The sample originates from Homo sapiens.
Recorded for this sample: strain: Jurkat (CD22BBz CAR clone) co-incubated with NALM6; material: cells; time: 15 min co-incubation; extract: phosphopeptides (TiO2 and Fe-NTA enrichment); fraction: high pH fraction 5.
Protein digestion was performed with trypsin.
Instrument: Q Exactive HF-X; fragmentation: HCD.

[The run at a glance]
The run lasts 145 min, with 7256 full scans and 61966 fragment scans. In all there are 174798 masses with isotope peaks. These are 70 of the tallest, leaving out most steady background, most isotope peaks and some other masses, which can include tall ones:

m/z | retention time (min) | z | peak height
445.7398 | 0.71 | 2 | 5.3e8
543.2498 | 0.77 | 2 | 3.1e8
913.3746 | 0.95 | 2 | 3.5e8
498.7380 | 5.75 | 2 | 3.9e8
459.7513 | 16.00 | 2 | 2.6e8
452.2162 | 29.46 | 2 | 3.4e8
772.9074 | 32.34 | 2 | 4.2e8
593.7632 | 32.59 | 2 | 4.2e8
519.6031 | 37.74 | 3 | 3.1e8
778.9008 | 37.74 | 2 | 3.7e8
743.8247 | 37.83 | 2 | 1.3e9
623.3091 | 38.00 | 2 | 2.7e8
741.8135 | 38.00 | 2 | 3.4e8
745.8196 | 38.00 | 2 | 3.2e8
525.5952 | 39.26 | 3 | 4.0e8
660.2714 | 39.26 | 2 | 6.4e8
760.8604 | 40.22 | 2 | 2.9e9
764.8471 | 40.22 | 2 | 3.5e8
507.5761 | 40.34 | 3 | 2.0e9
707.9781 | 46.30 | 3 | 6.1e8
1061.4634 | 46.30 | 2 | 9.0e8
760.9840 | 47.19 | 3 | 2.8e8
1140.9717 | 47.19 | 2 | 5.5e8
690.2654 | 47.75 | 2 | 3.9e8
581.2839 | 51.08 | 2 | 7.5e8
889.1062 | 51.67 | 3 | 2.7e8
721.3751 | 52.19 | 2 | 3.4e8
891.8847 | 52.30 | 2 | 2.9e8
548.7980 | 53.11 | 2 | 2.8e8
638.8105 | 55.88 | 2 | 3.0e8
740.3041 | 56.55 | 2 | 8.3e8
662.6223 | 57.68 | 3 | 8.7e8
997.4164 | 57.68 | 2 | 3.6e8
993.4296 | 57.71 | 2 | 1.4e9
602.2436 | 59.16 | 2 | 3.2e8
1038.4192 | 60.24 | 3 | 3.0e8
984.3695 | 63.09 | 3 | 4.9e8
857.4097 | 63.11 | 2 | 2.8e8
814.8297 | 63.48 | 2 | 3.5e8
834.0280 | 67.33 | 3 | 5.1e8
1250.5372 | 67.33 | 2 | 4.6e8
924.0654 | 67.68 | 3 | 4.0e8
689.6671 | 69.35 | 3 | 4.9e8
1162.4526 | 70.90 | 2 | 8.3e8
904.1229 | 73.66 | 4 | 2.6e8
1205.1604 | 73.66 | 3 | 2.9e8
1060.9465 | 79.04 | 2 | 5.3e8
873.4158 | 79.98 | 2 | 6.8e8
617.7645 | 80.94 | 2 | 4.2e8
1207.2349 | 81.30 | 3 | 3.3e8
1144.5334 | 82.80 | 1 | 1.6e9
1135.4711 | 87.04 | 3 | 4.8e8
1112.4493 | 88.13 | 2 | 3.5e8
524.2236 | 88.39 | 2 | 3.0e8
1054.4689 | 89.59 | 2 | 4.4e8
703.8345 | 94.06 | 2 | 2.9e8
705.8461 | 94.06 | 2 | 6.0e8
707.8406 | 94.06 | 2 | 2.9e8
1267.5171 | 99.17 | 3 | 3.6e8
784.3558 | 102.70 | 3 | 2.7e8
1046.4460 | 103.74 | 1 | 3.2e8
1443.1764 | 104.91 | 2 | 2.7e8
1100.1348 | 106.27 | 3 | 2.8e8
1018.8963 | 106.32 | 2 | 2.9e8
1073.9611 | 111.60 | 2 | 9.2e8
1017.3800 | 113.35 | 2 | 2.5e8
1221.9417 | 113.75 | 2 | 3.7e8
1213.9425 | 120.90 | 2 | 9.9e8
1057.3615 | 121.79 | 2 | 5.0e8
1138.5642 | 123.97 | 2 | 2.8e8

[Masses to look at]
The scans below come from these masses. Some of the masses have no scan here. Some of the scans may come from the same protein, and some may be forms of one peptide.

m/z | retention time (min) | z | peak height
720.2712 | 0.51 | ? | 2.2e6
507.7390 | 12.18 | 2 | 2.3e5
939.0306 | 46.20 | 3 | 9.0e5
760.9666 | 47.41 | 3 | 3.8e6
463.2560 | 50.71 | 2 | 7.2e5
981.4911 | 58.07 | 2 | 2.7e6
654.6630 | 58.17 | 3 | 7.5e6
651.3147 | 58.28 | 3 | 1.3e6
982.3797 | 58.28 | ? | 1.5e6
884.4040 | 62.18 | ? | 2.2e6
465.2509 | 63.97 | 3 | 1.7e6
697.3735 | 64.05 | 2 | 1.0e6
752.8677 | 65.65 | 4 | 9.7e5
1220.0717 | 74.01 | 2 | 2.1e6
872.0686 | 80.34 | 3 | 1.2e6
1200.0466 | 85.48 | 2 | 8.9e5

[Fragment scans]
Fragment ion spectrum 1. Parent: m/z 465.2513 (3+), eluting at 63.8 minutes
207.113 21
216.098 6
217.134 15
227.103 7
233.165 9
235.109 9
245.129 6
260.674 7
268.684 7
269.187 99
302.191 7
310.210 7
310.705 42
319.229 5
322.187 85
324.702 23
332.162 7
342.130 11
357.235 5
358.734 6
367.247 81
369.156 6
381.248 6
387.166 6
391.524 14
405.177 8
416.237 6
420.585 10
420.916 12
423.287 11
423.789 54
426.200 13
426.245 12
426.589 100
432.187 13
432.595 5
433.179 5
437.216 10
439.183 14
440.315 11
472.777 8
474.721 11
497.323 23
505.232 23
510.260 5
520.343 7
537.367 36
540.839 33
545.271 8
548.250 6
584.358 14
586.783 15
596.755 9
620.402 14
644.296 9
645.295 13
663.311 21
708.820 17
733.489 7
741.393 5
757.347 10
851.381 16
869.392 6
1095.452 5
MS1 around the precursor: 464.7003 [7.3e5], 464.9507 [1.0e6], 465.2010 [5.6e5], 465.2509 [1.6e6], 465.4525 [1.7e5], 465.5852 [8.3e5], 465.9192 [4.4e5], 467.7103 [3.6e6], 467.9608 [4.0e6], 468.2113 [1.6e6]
Candidates:
1. QSSFILT(+79.97)PPR(+6.02)R(+6.02), probability 0.99
Protein: Centromere protein L (CENPL, Q8N0S6)
Ions assigned:
207.113 21 int SF-CO
216.098 6 b2
217.134 15 ?
227.103 7 ?
233.165 9 ?
235.109 9 int SF
245.129 6 ?
260.674 7 y4-NH3²⁺
268.684 7 ?
269.187 99 y4²⁺
302.191 7 ?
310.210 7 ?
310.705 42 y5-H3PO4²⁺
319.229 5 ?
322.187 85 ?
324.702 23 ?
332.162 7 ?
342.130 11 ?
357.235 5 int PPR(+6.02)
358.734 6 ?
367.247 81 y6-H3PO4²⁺
369.156 6 ?
381.248 6 ?
387.166 6 ?
391.524 14 ?
405.177 8 ?
416.237 6 y6²⁺
420.585 10 ?
420.916 12 ?
423.287 11 y3-NH3
423.789 54 y7-H3PO4²⁺
426.200 13 ?
426.245 12 ?
426.589 100 ?
432.187 13 b4-H2O
432.595 5 p-H3PO4³⁺
433.179 5 ?
437.216 10 ?
439.183 14 ?
440.315 11 y3
472.777 8 y7²⁺
474.721 11 ?
497.323 23 y8-H3PO4²⁺
505.232 23 ?
510.260 5 ?
520.343 7 y4-NH3
537.367 36 y4
540.839 33 y9-H3PO4²⁺
545.271 8 b5-H2O
548.250 6 ?
584.358 14 y10-H3PO4²⁺
586.783 15 ?
596.755 9 ?
620.402 14 y5-H3PO4
644.296 9 ?
645.295 13 ?
663.311 21 ?
708.820 17 ?
733.489 7 y6-H3PO4
741.393 5 ?
757.347 10 ?
851.381 16 ?
869.392 6 ?
1095.452 5 ?

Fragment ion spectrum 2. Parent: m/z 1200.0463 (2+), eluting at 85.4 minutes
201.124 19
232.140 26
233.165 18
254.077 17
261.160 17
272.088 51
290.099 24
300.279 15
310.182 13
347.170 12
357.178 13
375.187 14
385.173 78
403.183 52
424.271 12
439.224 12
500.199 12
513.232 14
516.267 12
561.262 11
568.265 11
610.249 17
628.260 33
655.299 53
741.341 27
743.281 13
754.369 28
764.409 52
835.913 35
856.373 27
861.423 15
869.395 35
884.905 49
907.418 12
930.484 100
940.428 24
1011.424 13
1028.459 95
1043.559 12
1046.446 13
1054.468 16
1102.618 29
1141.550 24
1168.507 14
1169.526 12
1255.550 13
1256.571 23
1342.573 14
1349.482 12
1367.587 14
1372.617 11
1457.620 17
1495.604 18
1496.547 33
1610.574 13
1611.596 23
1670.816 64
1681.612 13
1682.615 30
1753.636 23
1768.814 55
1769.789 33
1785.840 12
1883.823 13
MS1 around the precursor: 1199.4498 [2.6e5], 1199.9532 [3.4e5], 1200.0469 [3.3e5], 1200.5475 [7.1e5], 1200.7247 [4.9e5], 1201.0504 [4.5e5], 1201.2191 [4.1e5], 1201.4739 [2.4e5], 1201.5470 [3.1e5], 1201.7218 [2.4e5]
Candidates:
1. DSSIIDPGTEQDLPS(+79.97)PENSSVK(+4.03), probability 0.90
Protein: Ubiquitin carboxyl-terminal hydrolase 34 (USP34, Q70CQ2)
Ions assigned:
201.124 19 int SI
232.140 26 ?
233.165 18 ?
254.077 17 ?
261.160 17 ?
272.088 51 b3-H2O
290.099 24 b3
300.279 15 ?
310.182 13 ?
347.170 12 ?
357.178 13 int QDL
375.187 14 a4
385.173 78 b4-H2O
403.183 52 b4
424.271 12 y4
439.224 12 ?
500.199 12 ?
513.232 14 int PGTEQ
516.267 12 b5
561.262 11 ?
568.265 11 ?
610.249 17 ?
628.260 33 int PGTEQD
655.299 53 ?
741.341 27 ?
743.281 13 ?
754.369 28 ?
764.409 52 y7
835.913 35 y16-H3PO4²⁺
856.373 27 ?
861.423 15 ?
869.395 35 ?
884.905 49 y16²⁺
907.418 12 ?
930.484 100 y9-H3PO4
940.428 24 ?
1011.424 13 ?
1028.459 95 y9
1043.559 12 y10-H3PO4
1046.446 13 ?
1054.468 16 ?
1102.618 29 ?
1141.550 24 y10
1168.507 14 ?
1169.526 12 ?
1255.550 13 ?
1256.571 23 y11
1342.573 14 ?
1349.482 12 ?
1367.587 14 ?
1372.617 11 ?
1457.620 17 ?
1495.604 18 ?
1496.547 33 ?
1610.574 13 ?
1611.596 23 ?
1670.816 64 y16-H3PO4
1681.612 13 ?
1682.615 30 ?
1753.636 23 ?
1768.814 55 ?
1769.789 33 ?
1785.840 12 y17-H3PO4
1883.823 13 y17

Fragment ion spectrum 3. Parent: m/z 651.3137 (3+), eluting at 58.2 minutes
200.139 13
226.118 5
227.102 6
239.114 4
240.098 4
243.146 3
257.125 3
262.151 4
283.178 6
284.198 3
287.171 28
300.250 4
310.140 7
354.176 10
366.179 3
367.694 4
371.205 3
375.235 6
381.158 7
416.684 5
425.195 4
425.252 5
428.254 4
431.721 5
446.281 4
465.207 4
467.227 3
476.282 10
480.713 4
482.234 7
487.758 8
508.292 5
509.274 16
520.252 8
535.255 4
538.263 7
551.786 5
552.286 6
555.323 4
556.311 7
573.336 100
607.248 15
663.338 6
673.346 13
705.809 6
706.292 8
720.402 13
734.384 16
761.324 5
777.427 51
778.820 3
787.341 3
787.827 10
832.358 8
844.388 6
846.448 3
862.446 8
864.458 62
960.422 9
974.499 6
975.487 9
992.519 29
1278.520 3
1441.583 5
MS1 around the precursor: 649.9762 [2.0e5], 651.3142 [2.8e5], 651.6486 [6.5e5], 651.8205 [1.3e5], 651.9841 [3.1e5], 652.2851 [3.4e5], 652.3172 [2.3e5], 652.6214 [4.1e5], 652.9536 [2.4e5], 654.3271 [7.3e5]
Candidates:
1. AKT(+79.97)PEPGAQQSGFPTLSR, probability 0.99
Protein: Zinc finger protein 408 (ZNF408, Q9H9D4)
Ions assigned:
200.139 13 b2
226.118 5 int PGA
227.102 6 int PE
239.114 4 ?
240.098 4 ?
243.146 3 ?
257.125 3 int QQ
262.151 4 y2
283.178 6 b3-H3PO4
284.198 3 ?
287.171 28 y5²⁺
300.250 4 ?
310.140 7 ?
354.176 10 int PGAQ
366.179 3 ?
367.694 4 b8-H3PO4²⁺
371.205 3 ?
375.235 6 y3
381.158 7 ?
416.684 5 b8²⁺
425.195 4 ?
425.252 5 ?
428.254 4 ?
431.721 5 b9-H3PO4²⁺
446.281 4 ?
465.207 4 ?
467.227 3 ?
476.282 10 y4
480.713 4 b9²⁺
482.234 7 int PGAQQ
487.758 8 y9-H2O²⁺
508.292 5 ?
509.274 16 b5-H3PO4
520.252 8 ?
535.255 4 ?
538.263 7 ?
551.786 5 y10-H2O²⁺
552.286 6 y10-H2O²⁺ M+1
555.323 4 y5-H2O
556.311 7 y5-NH3
573.336 100 y5
607.248 15 b5
663.338 6 ?
673.346 13 y13²⁺
705.809 6 ?
706.292 8 ?
720.402 13 y6
734.384 16 b8-H3PO4
761.324 5 b7
777.427 51 y7
778.820 3 ?
787.341 3 ?
787.827 10 ?
832.358 8 b8
844.388 6 ?
846.448 3 y8-H2O
862.446 8 b9-H3PO4
864.458 62 y8
960.422 9 b9
974.499 6 y9-H2O
975.487 9 y9-NH3
992.519 29 y9
1278.520 3 ?
1441.583 5 ?

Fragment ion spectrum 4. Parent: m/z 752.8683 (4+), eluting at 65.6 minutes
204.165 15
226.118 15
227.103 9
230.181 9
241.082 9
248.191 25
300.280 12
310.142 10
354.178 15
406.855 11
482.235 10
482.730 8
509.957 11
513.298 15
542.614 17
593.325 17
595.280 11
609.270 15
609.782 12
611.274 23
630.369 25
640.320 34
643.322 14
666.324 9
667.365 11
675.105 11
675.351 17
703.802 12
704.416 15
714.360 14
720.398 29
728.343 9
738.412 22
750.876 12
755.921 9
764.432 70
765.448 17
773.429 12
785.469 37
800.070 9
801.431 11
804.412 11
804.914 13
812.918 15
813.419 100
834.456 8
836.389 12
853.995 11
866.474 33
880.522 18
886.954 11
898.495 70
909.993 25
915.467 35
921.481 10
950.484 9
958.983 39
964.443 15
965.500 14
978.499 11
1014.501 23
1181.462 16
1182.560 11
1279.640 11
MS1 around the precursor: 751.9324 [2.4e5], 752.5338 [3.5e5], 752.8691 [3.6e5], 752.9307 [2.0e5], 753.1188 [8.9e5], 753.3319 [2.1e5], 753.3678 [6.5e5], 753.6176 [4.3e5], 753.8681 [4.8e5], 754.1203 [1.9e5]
Candidates:
1. AK(+4.03)T(+79.97)PEPGAQQSGFPTLSR(+6.02)S(+79.97)PPGPAGSSPK(+4.03), probability 0.60
2. AK(+4.03)T(+79.97)PEPGAQQSGFPTLS(+79.97)R(+6.02)SPPGPAGSSPK(+4.03), probability 0.30
3. AK(+4.03)T(+79.97)PEPGAQQSGFPT(+79.97)LSR(+6.02)SPPGPAGSSPK(+4.03), probability 0.05
Positional isomers that this scan does not fully resolve.
Protein: Zinc finger protein 408 (ZNF408, Q9H9D4)
Ions assigned (first sequence):
204.165 15 b2
226.118 15 int PGA
227.103 9 int PE
230.181 9 y2-H2O
241.082 9 ?
248.191 25 y2
300.280 12 ?
310.142 10 ?
354.178 15 int PGAQ
406.855 11 ?
482.235 10 b4
482.730 8 b9²⁺
509.957 11 ?
513.298 15 b5-H3PO4
542.614 17 y16³⁺
593.325 17 ?
595.280 11 ?
609.270 15 ?
609.782 12 b12-H2O²⁺
611.274 23 b5
630.369 25 ?
640.320 34 ?
643.322 14 b13-H3PO4²⁺
666.324 9 ?
667.365 11 b7-H3PO4
675.105 11 ?
675.351 17 ?
703.802 12 ?
704.416 15 ?
714.360 14 y14²⁺
720.398 29 ?
728.343 9 int PTLSR(+6.02)S(+79.97)
738.412 22 b8-H3PO4
750.876 12 ?
755.921 9 ?
764.432 70 y16-H3PO4²⁺
765.448 17 ?
773.429 12 ?
785.469 37 ?
800.070 9 y24³⁺
801.431 11 y9
804.412 11 y16-H2O²⁺
804.914 13 y16-NH3²⁺
812.918 15 ?
813.419 100 y16²⁺
834.456 8 ?
836.389 12 b8
853.995 11 ?
866.474 33 b9-H3PO4
880.522 18 ?
886.954 11 y17²⁺
898.495 70 y10
909.993 25 y19-H3PO4²⁺
915.467 35 y18²⁺
921.481 10 ?
950.484 9 ?
958.983 39 y19²⁺
964.443 15 b9
965.500 14 ?
978.499 11 ?
1014.501 23 y20-NH3²⁺
1181.462 16 ?
1182.560 11 ?
1279.640 11 ?

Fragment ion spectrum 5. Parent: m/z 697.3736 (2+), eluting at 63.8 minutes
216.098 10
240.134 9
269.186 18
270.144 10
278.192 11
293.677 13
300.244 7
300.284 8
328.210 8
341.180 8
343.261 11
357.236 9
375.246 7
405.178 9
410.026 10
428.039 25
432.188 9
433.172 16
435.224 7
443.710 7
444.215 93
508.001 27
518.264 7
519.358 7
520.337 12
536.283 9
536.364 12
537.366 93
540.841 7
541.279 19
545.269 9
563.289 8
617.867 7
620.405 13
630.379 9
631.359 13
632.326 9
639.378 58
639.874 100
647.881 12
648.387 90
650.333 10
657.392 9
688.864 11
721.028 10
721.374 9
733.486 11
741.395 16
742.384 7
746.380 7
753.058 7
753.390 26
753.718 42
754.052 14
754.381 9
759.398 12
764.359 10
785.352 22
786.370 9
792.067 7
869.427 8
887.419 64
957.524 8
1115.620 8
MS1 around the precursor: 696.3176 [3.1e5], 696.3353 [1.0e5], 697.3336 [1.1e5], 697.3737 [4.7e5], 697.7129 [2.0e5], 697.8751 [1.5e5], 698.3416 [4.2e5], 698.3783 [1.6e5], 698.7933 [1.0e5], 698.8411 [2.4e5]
Candidates:
1. QSSFILT(+79.97)PPR(+6.02)R(+6.02), probability 0.99
Protein: Centromere protein L (CENPL, Q8N0S6)
Ions assigned:
216.098 10 b2
240.134 9 ?
269.186 18 ?
270.144 10 ?
278.192 11 ?
293.677 13 ?
300.244 7 ?
300.284 8 ?
328.210 8 ?
341.180 8 ?
343.261 11 y2
357.236 9 int PPR(+6.02)
375.246 7 ?
405.178 9 ?
410.026 10 ?
428.039 25 ?
432.188 9 b4-H2O
433.172 16 b4-NH3
435.224 7 int SSFI
443.710 7 ?
444.215 93 ?
508.001 27 ?
518.264 7 ?
519.358 7 y4-H2O
520.337 12 y4-NH3
536.283 9 ?
536.364 12 ?
537.366 93 y4
540.841 7 y9-H3PO4²⁺
541.279 19 ?
545.269 9 b5-H2O
563.289 8 b5
617.867 7 ?
620.405 13 y5-H3PO4
630.379 9 ?
631.359 13 ?
632.326 9 ?
639.378 58 ?
639.874 100 ?
647.881 12 ?
648.387 90 p-H3PO4²⁺
650.333 10 ?
657.392 9 ?
688.864 11 p-NH3²⁺
721.028 10 ?
721.374 9 ?
733.486 11 y6-H3PO4
741.395 16 ?
742.384 7 ?
746.380 7 ?
753.058 7 ?
753.390 26 ?
753.718 42 ?
754.052 14 ?
754.381 9 ?
759.398 12 b7-H3PO4
764.359 10 ?
785.352 22 ?
786.370 9 ?
792.067 7 ?
869.427 8 ?
887.419 64 ?
957.524 8 ?
1115.620 8 b10-H3PO4

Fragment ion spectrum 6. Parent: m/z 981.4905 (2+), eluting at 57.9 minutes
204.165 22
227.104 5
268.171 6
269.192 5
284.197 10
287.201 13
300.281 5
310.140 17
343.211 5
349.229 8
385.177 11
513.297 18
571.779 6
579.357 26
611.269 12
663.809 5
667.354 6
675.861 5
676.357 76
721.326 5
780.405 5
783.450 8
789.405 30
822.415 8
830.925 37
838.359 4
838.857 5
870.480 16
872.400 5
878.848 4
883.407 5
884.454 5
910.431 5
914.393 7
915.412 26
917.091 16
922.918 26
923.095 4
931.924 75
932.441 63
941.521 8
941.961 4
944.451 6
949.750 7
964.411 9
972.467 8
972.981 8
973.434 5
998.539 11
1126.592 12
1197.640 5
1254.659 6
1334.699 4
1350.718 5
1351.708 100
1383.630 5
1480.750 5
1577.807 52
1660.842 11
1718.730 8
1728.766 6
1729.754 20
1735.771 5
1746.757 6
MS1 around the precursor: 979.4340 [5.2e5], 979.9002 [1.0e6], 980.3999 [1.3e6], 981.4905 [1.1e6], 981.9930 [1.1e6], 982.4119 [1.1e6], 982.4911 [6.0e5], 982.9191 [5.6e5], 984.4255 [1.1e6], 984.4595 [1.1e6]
Candidates:
1. AK(+4.03)T(+79.97)PEPGAQQSGFPTLSR(+6.02), probability 0.99
Protein: Zinc finger protein 408 (ZNF408, Q9H9D4)
Ions assigned:
204.165 22 b2
227.104 5 int PE
268.171 6 y2
269.192 5 ?
284.197 10 ?
287.201 13 b3-H3PO4
300.281 5 ?
310.140 17 ?
343.211 5 ?
349.229 8 ?
385.177 11 b3
513.297 18 b5-H3PO4
571.779 6 ?
579.357 26 y5
611.269 12 b5
663.809 5 ?
667.354 6 y13-H2O²⁺
675.861 5 ?
676.357 76 y13²⁺
721.326 5 ?
780.405 5 y15-H2O²⁺
783.450 8 y7
789.405 30 y15²⁺
822.415 8 ?
830.925 37 y16-H3PO4²⁺
838.359 4 ?
838.857 5 ?
870.480 16 y8
872.400 5 ?
878.848 4 ?
883.407 5 ?
884.454 5 ?
910.431 5 ?
914.393 7 ?
915.412 26 ?
917.091 16 ?
922.918 26 ?
923.095 4 ?
931.924 75 ?
932.441 63 ?
941.521 8 ?
941.961 4 ?
944.451 6 ?
949.750 7 ?
964.411 9 ?
972.467 8 ?
972.981 8 p-NH3²⁺
973.434 5 ?
998.539 11 y9
1126.592 12 y10
1197.640 5 y11
1254.659 6 y12
1334.699 4 ?
1350.718 5 ?
1351.708 100 y13
1383.630 5 b13
1480.750 5 y14
1577.807 52 y15
1660.842 11 y16-H3PO4
1718.730 8 ?
1728.766 6 ?
1729.754 20 ?
1735.771 5 ?
1746.757 6 ?

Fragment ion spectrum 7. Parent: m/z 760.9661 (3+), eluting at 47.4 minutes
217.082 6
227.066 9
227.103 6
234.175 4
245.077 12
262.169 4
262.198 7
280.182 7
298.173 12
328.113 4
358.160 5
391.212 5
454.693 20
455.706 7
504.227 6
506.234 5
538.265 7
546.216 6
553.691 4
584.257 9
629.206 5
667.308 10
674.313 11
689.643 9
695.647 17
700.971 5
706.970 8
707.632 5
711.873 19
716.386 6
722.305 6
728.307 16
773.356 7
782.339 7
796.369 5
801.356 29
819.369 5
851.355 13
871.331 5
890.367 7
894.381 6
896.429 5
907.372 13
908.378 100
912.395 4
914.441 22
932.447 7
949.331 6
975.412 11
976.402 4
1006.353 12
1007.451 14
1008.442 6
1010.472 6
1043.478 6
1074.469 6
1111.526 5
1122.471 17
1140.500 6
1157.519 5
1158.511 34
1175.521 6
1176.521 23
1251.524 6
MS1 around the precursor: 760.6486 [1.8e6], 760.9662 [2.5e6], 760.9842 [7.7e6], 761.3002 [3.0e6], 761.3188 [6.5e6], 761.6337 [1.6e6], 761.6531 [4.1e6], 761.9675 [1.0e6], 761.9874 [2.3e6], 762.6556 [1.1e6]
Candidates:
1. R(+6.02)VS(+79.97)S(+79.97)DEEHTVDSC(+57.02)ISDM(+15.99)K(+4.03), probability 0.80
Protein: Ubiquitin carboxyl-terminal hydrolase 34 (USP34, Q70CQ2), if the peptide is right
Ions assigned:
217.082 6 ?
227.066 9 ?
227.103 6 ?
234.175 4 y2-CH4SO
245.077 12 ?
262.169 4 ?
262.198 7 b2
280.182 7 ?
298.173 12 y2
328.113 4 ?
358.160 5 ?
391.212 5 ?
454.693 20 ?
455.706 7 ?
504.227 6 ?
506.234 5 ?
538.265 7 ?
546.216 6 ?
553.691 4 b8²⁺
584.257 9 ?
629.206 5 ?
667.308 10 ?
674.313 11 ?
689.643 9 ?
695.647 17 ?
700.971 5 ?
706.970 8 ?
707.632 5 ?
711.873 19 ?
716.386 6 ?
722.305 6 ?
728.307 16 p-H3PO4³⁺
773.356 7 y6
782.339 7 ?
796.369 5 ?
801.356 29 ?
819.369 5 ?
851.355 13 ?
871.331 5 b7-H3PO4
890.367 7 ?
894.381 6 ?
896.429 5 ?
907.372 13 ?
908.378 100 ?
912.395 4 ?
914.441 22 ?
932.447 7 ?
949.331 6 ?
975.412 11 y8
976.402 4 ?
1006.353 12 ?
1007.451 14 ?
1008.442 6 ?
1010.472 6 y9-CH4SO
1043.478 6 ?
1074.469 6 y9
1111.526 5 y10-CH4SO
1122.471 17 ?
1140.500 6 ?
1157.519 5 y10-H2O
1158.511 34 y10-NH3
1175.521 6 y10
1176.521 23 ?
1251.524 6 ?

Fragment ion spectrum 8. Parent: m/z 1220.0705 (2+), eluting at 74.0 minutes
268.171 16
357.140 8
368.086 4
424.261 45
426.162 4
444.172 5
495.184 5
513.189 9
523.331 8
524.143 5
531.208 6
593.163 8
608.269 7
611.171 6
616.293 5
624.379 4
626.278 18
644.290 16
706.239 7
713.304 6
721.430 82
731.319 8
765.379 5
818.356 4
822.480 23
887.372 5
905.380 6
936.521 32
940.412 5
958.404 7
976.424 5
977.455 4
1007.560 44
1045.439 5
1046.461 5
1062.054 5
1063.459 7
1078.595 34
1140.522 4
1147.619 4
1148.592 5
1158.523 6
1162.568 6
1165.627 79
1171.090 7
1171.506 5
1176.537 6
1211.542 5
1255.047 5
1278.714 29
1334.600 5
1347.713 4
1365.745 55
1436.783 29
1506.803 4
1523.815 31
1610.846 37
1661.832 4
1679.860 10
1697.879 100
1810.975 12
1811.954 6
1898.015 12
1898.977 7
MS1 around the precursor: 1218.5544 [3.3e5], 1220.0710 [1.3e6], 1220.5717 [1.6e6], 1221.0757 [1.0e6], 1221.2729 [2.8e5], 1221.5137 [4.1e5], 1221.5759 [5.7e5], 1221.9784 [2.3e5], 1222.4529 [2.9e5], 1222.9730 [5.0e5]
Candidates:
1. AES(+79.97)SSSISSSASLSAANTPTVGVSR(+6.02), probability 0.90
2. AESS(+79.97)SSISSSASLSAANTPTVGVSR(+6.02), probability 0.05
Positional isomers that this scan does not fully resolve.
Protein: F-BAR domain only protein 2 (FCHO2, Q0JRZ9)
Ions assigned (first sequence):
268.171 16 y2
357.140 8 b4-H3PO4
368.086 4 b3
424.261 45 y4
426.162 4 ?
444.172 5 b5-H3PO4
495.184 5 ?
513.189 9 ?
523.331 8 y5
524.143 5 b5-H2O
531.208 6 b6-H3PO4
593.163 8 ?
608.269 7 ?
611.171 6 b6-H2O
616.293 5 ?
624.379 4 y6
626.278 18 ?
644.290 16 b7-H3PO4
706.239 7 ?
713.304 6 ?
721.430 82 y7
731.319 8 b8-H3PO4
765.379 5 ?
818.356 4 b9-H3PO4
822.480 23 y8
887.372 5 ?
905.380 6 b10-H3PO4
936.521 32 y9
940.412 5 ?
958.404 7 ?
976.424 5 b11-H3PO4
977.455 4 ?
1007.560 44 y10
1045.439 5 ?
1046.461 5 ?
1062.054 5 ?
1063.459 7 b12-H3PO4
1078.595 34 y11
1140.522 4 ?
1147.619 4 y12-H2O
1148.592 5 y12-NH3
1158.523 6 ?
1162.568 6 ?
1165.627 79 y12
1171.090 7 p-H3PO4²⁺
1171.506 5 ?
1176.537 6 b13-H3PO4
1211.542 5 ?
1255.047 5 ?
1278.714 29 y13
1334.600 5 b15-H3PO4
1347.713 4 ?
1365.745 55 y14
1436.783 29 y15
1506.803 4 ?
1523.815 31 y16
1610.846 37 y17
1661.832 4 ?
1679.860 10 y18-H2O
1697.879 100 y18
1810.975 12 y19
1811.954 6 ?
1898.015 12 ?
1898.977 7 ?

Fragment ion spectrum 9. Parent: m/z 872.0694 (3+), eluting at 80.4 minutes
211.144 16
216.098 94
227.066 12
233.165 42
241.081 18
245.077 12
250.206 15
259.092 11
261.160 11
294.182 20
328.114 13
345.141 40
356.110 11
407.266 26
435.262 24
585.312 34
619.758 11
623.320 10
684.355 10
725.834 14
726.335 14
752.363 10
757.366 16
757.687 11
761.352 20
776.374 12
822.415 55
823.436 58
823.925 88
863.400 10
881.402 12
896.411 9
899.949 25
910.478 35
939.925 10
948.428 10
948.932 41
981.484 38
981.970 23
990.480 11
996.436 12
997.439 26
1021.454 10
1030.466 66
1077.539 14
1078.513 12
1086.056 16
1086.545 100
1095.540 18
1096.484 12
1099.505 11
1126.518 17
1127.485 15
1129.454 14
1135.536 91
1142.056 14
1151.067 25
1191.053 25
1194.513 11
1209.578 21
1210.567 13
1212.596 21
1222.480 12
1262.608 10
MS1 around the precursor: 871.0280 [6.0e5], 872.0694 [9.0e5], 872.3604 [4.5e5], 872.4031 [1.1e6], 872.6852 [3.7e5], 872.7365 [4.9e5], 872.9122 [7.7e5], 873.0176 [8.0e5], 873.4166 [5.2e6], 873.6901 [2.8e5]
Candidates:
1. SQEPIYSEEASGPR(+6.02)S(+79.97)PLDMVSSR(+6.02), probability 0.75
2. SQEPIYSEEAS(+79.97)GPR(+6.02)SPLDMVSSR(+6.02), probability 0.10
Positional isomers that this scan does not fully resolve.
Protein: KICSTOR complex protein SZT2 (SZT2, Q5T011)
Ions assigned (first sequence):
211.144 16 int PI
216.098 94 b2
227.066 12 ?
233.165 42 ?
241.081 18 int EE-H2O
245.077 12 ?
250.206 15 ?
259.092 11 int EE
261.160 11 ?
294.182 20 ?
328.114 13 b3-NH3
345.141 40 b3
356.110 11 ?
407.266 26 ?
435.262 24 ?
585.312 34 y5
619.758 11 ?
623.320 10 ?
684.355 10 ?
725.834 14 ?
726.335 14 ?
752.363 10 ?
757.366 16 ?
757.687 11 ?
761.352 20 ?
776.374 12 y14²⁺
822.415 55 ?
823.436 58 ?
823.925 88 ?
863.400 10 ?
881.402 12 ?
896.411 9 y16-H2O²⁺
899.949 25 y17-H3PO4²⁺
910.478 35 y8
939.925 10 y17-H2O²⁺
948.428 10 ?
948.932 41 y17²⁺
981.484 38 y18-H3PO4²⁺
981.970 23 ?
990.480 11 ?
996.436 12 ?
997.439 26 ?
1021.454 10 y18-H2O²⁺
1030.466 66 y18²⁺
1077.539 14 ?
1078.513 12 ?
1086.056 16 ?
1086.545 100 y20-H3PO4²⁺
1095.540 18 ?
1096.484 12 ?
1099.505 11 ?
1126.518 17 y20-H2O²⁺
1127.485 15 ?
1129.454 14 ?
1135.536 91 y20²⁺
1142.056 14 ?
1151.067 25 y21-H3PO4²⁺
1191.053 25 y21-H2O²⁺
1194.513 11 ?
1209.578 21 ?
1210.567 13 ?
1212.596 21 ?
1222.480 12 ?
1262.608 10 ?

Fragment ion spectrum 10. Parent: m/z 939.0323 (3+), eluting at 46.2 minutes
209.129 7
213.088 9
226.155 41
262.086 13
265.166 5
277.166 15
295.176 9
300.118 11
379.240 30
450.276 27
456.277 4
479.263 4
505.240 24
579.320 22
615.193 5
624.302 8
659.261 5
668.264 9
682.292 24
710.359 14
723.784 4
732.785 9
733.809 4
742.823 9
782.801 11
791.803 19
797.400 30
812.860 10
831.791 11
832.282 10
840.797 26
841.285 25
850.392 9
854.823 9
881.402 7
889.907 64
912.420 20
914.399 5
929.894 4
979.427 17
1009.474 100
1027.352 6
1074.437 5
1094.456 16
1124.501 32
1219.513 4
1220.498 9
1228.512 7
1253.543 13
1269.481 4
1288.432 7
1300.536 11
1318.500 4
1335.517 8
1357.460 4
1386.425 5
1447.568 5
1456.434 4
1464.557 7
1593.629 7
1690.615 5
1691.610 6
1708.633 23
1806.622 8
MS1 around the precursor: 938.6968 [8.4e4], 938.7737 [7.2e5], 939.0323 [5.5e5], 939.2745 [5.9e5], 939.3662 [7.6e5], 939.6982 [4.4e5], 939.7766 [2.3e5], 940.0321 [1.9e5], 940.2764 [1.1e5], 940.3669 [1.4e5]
Candidates:
1. TC(+57.02)EER(+6.02)PAEDGS(+79.97)DEEDPDSMEAPTR(+6.02), probability 0.99
Protein: WD repeat-containing protein 55 (WDR55, Q9H6Y2)
Ions assigned:
209.129 7 ?
213.088 9 int DP
226.155 41 ?
262.086 13 b2
265.166 5 ?
277.166 15 ?
295.176 9 ?
300.118 11 int PDS
379.240 30 y3
450.276 27 y4
456.277 4 ?
479.263 4 ?
505.240 24 y9²⁺
579.320 22 y5
615.193 5 ?
624.302 8 ?
659.261 5 ?
668.264 9 b12-H3PO4²⁺
682.292 24 b5
710.359 14 y6
723.784 4 ?
732.785 9 b13-H3PO4²⁺
733.809 4 ?
742.823 9 ?
782.801 11 ?
791.803 19 ?
797.400 30 y7
812.860 10 ?
831.791 11 ?
832.282 10 ?
840.797 26 ?
841.285 25 ?
850.392 9 b7
854.823 9 b15-H3PO4²⁺
881.402 7 ?
889.907 64 ?
912.420 20 y8
914.399 5 ?
929.894 4 ?
979.427 17 b8
1009.474 100 y9
1027.352 6 ?
1074.437 5 ?
1094.456 16 b9
1124.501 32 y10
1219.513 4 ?
1220.498 9 b11-H3PO4
1228.512 7 y22-H3PO4²⁺
1253.543 13 y11
1269.481 4 ?
1288.432 7 ?
1300.536 11 ?
1318.500 4 ?
1335.517 8 b12-H3PO4
1357.460 4 ?
1386.425 5 ?
1447.568 5 ?
1456.434 4 ?
1464.557 7 b13-H3PO4
1593.629 7 ?
1690.615 5 ?
1691.610 6 ?
1708.633 23 b15-H3PO4
1806.622 8 b15

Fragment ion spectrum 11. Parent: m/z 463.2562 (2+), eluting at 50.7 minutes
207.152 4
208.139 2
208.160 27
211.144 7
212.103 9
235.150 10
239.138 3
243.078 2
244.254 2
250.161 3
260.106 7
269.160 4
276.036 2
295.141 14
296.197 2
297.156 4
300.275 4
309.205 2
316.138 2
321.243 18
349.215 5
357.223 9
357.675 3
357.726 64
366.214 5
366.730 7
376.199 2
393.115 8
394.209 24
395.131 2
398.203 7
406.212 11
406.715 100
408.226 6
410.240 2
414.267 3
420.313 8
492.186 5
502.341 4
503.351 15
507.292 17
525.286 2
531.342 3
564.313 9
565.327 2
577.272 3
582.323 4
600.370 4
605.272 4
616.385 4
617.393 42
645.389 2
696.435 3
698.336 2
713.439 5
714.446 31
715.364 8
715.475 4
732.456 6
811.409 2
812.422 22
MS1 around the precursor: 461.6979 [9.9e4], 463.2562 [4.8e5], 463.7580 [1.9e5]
Candidates:
1. LPNT(+79.97)VLGK(+4.03), probability 0.99
Protein: EH domain-containing protein 1 (EHD1, Q9H4M9)
Ions assigned:
207.152 4 ?
208.139 2 ?
208.160 27 y2
211.144 7 b2
212.103 9 int PN
235.150 10 ?
239.138 3 ?
243.078 2 ?
244.254 2 ?
250.161 3 ?
260.106 7 ?
269.160 4 ?
276.036 2 ?
295.141 14 ?
296.197 2 ?
297.156 4 ?
300.275 4 ?
309.205 2 ?
316.138 2 ?
321.243 18 y3
349.215 5 ?
357.223 9 ?
357.675 3 ?
357.726 64 y7-H3PO4²⁺
366.214 5 ?
366.730 7 ?
376.199 2 ?
393.115 8 int PNT(+79.97)
394.209 24 ?
395.131 2 int NT(+79.97)V
398.203 7 y7-NH3²⁺
406.212 11 ?
406.715 100 y7²⁺
408.226 6 b4-H3PO4
410.240 2 ?
414.267 3 p-H3PO4²⁺
420.313 8 y4
492.186 5 int PNT(+79.97)V
502.341 4 ?
503.351 15 y5-H3PO4
507.292 17 b5-H3PO4
525.286 2 ?
531.342 3 ?
564.313 9 ?
565.327 2 ?
577.272 3 a5
582.323 4 ?
600.370 4 ?
605.272 4 b5
616.385 4 ?
617.393 42 y6-H3PO4
645.389 2 ?
696.435 3 ?
698.336 2 y6-NH3
713.439 5 ?
714.446 31 y7-H3PO4
715.364 8 y6
715.475 4 ?
732.456 6 ?
811.409 2 ?
812.422 22 y7

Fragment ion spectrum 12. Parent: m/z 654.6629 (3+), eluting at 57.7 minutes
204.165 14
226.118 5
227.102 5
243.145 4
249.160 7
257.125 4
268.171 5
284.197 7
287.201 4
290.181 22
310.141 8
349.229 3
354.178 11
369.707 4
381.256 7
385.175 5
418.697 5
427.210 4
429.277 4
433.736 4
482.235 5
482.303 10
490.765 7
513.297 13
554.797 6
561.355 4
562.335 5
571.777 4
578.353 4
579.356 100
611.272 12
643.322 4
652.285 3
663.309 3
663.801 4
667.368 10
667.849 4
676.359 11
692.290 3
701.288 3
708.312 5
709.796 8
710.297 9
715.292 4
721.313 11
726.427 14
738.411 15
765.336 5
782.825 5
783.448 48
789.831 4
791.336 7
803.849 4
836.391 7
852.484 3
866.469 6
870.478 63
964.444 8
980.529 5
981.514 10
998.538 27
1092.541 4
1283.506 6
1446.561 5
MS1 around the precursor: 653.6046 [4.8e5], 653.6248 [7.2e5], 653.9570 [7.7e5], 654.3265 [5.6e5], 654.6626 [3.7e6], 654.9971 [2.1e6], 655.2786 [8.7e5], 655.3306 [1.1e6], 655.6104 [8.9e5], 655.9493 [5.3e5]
Same neutral mass as scan 6, in a different charge state and at about the same time. Recurring here: that scan's b3, b5, y2, y5, y7, y8, y9 and y13²⁺.
Candidates:
1. AK(+4.03)T(+79.97)PEPGAQQSGFPTLSR(+6.02), probability 0.99
Protein: Zinc finger protein 408 (ZNF408, Q9H9D4)
Ions assigned:
204.165 14 b2
226.118 5 int PGA
227.102 5 int PE
243.145 4 ?
249.160 7 ?
257.125 4 int QQ
268.171 5 y2
284.197 7 ?
287.201 4 b3-H3PO4
290.181 22 y5²⁺
310.141 8 ?
349.229 3 ?
354.178 11 int PGAQ
369.707 4 b8-H3PO4²⁺
381.256 7 y3
385.175 5 b3
418.697 5 b8²⁺
427.210 4 ?
429.277 4 ?
433.736 4 b9-H3PO4²⁺
482.235 5 b4
482.303 10 y4
490.765 7 y9-H2O²⁺
513.297 13 b5-H3PO4
554.797 6 y10-H2O²⁺
561.355 4 ?
562.335 5 y5-NH3
571.777 4 ?
578.353 4 ?
579.356 100 y5
611.272 12 b5
643.322 4 b13-H3PO4²⁺
652.285 3 ?
663.309 3 ?
663.801 4 ?
667.368 10 b7-H3PO4
667.849 4 y13-NH3²⁺
676.359 11 y13²⁺
692.290 3 ?
701.288 3 ?
708.312 5 ?
709.796 8 ?
710.297 9 ?
715.292 4 ?
721.313 11 ?
726.427 14 y6
738.411 15 b8-H3PO4
765.336 5 ?
782.825 5 ?
783.448 48 y7
789.831 4 ?
791.336 7 ?
803.849 4 ?
836.391 7 b8
852.484 3 ?
866.469 6 b9-H3PO4
870.478 63 y8
964.444 8 b9
980.529 5 y9-H2O
981.514 10 y9-NH3
998.538 27 y9
1092.541 4 ?
1283.506 6 ?
1446.561 5 ?

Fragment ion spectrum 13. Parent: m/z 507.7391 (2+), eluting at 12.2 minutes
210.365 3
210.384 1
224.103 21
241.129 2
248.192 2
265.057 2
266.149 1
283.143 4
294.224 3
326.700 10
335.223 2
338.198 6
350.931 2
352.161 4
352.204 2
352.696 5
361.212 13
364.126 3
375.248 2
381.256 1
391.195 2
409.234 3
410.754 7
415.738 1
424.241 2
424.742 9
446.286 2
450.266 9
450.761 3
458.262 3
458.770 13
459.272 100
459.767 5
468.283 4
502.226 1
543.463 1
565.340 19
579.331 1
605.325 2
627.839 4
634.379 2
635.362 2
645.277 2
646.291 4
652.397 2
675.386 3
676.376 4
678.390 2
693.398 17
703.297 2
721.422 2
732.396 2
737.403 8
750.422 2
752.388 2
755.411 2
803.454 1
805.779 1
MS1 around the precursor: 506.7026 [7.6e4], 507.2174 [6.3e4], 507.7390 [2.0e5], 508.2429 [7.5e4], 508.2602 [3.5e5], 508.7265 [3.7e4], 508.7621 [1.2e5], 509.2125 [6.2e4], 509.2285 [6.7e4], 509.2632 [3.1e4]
Candidates:
1. S(+79.97)PGQPSSLR(+6.02), probability 0.99
Protein: KICSTOR complex protein SZT2 (SZT2, Q5T011)
Ions assigned:
210.365 3 ?
210.384 1 ?
224.103 21 b3-H3PO4
241.129 2 ?
248.192 2 ?
265.057 2 b2
266.149 1 ?
283.143 4 ?
294.224 3 y2
326.700 10 ?
335.223 2 ?
338.198 6 y6-H2O²⁺
350.931 2 ?
352.161 4 b4-H3PO4
352.204 2 ?
352.696 5 ?
361.212 13 ?
364.126 3 ?
375.248 2 ?
381.256 1 y3
391.195 2 ?
409.234 3 ?
410.754 7 ?
415.738 1 ?
424.241 2 y8²⁺
424.742 9 ?
446.286 2 ?
450.266 9 ?
450.761 3 ?
458.262 3 ?
458.770 13 ?
459.272 100 ?
459.767 5 ?
468.283 4 y4
502.226 1 ?
543.463 1 ?
565.340 19 y5
579.331 1 ?
605.325 2 ?
627.839 4 ?
634.379 2 ?
635.362 2 ?
645.277 2 ?
646.291 4 ?
652.397 2 ?
675.386 3 y6-H2O
676.376 4 y6-NH3
678.390 2 ?
693.398 17 y6
703.297 2 ?
721.422 2 ?
732.396 2 ?
737.403 8 ?
750.422 2 y7
752.388 2 ?
755.411 2 ?
803.454 1 ?
805.779 1 ?

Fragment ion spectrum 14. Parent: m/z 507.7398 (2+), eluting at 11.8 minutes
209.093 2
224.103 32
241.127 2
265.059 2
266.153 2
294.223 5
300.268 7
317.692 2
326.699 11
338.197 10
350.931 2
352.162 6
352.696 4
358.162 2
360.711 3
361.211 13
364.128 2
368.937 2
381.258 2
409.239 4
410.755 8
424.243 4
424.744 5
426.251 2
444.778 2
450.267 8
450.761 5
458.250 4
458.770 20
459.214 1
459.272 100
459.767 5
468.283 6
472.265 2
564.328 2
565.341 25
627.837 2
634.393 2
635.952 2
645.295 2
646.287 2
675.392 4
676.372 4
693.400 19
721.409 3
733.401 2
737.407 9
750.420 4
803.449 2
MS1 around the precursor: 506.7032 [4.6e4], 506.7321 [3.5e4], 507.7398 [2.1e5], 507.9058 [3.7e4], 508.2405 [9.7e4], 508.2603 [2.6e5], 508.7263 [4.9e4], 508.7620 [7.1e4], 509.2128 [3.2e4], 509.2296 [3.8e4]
Same precursor as scan 13 and at about the same time. The peaks in common include scan 13's b2, y2, y3, y4, y5, y6, y7 and y8²⁺.
Candidates:
1. S(+79.97)PGQPSSLR(+6.02), probability 0.99
Protein: KICSTOR complex protein SZT2 (SZT2, Q5T011)
Ions assigned:
209.093 2 ?
224.103 32 b3-H3PO4
241.127 2 ?
265.059 2 b2
266.153 2 ?
294.223 5 y2
300.268 7 ?
317.692 2 ?
326.699 11 ?
338.197 10 y6-H2O²⁺
350.931 2 ?
352.162 6 b4-H3PO4
352.696 4 ?
358.162 2 ?
360.711 3 ?
361.211 13 ?
364.128 2 ?
368.937 2 ?
381.258 2 y3
409.239 4 ?
410.755 8 ?
424.243 4 y8²⁺
424.744 5 ?
426.251 2 ?
444.778 2 ?
450.267 8 ?
450.761 5 ?
458.250 4 ?
458.770 20 ?
459.214 1 ?
459.272 100 ?
459.767 5 ?
468.283 6 y4
472.265 2 ?
564.328 2 ?
565.341 25 y5
627.837 2 ?
634.393 2 ?
635.952 2 ?
645.295 2 ?
646.287 2 ?
675.392 4 y6-H2O
676.372 4 y6-NH3
693.400 19 y6
721.409 3 ?
733.401 2 y7-NH3
737.407 9 ?
750.420 4 y7
803.449 2 ?

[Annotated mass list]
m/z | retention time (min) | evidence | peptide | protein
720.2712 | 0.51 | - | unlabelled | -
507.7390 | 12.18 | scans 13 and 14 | S(+79.97)PGQPSSLR(+6.02) | SZT2
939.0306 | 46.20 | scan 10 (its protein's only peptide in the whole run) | TC(+57.02)EER(+6.02)PAEDGS(+79.97)DEEDPDSMEAPTR(+6.02) | WDR55 (rests on one peptide)
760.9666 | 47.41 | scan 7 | R(+6.02)VS(+79.97)S(+79.97)DEEHTVDSC(+57.02)ISDM(+15.99)K(+4.03) (uncertain) | USP34, if the peptide is right
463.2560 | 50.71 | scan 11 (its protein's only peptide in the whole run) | LPNT(+79.97)VLGK(+4.03) | EHD1 (rests on one peptide)
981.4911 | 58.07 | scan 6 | AK(+4.03)T(+79.97)PEPGAQQSGFPTLSR(+6.02) | ZNF408
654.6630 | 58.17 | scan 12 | AK(+4.03)T(+79.97)PEPGAQQSGFPTLSR(+6.02) | ZNF408
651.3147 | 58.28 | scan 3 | AKT(+79.97)PEPGAQQSGFPTLSR | ZNF408
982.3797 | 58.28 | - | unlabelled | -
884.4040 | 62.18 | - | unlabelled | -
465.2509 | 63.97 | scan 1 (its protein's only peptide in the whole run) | QSSFILT(+79.97)PPR(+6.02)R(+6.02) | CENPL (rests on one peptide)
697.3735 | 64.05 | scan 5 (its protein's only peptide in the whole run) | QSSFILT(+79.97)PPR(+6.02)R(+6.02) | CENPL (rests on one peptide)
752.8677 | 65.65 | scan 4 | AK(+4.03)T(+79.97)PEPGAQQSGFPTLSR(+6.02)S(+79.97)PPGPAGSSPK(+4.03) (site uncertain) | ZNF408
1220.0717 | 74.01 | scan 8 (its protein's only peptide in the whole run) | AES(+79.97)SSSISSSASLSAANTPTVGVSR(+6.02) (site uncertain) | FCHO2 (rests on one peptide)
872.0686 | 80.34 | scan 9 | SQEPIYSEEASGPR(+6.02)S(+79.97)PLDMVSSR(+6.02) (site uncertain) | SZT2
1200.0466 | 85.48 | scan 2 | DSSIIDPGTEQDLPS(+79.97)PENSSVK(+4.03) | USP34

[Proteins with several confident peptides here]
- Scans 3, 4, 6 and 12: 2 peptides of Zinc finger protein 408 (ZNF408, Q9H9D4). These scans cover residues 320-348 of its 720 residues.
- Scans 9, 13 and 14: 2 peptides of KICSTOR complex protein SZT2 (SZT2, Q5T011). These scans cover residues 1651-1659 and 2122-2144 of its 3432 residues.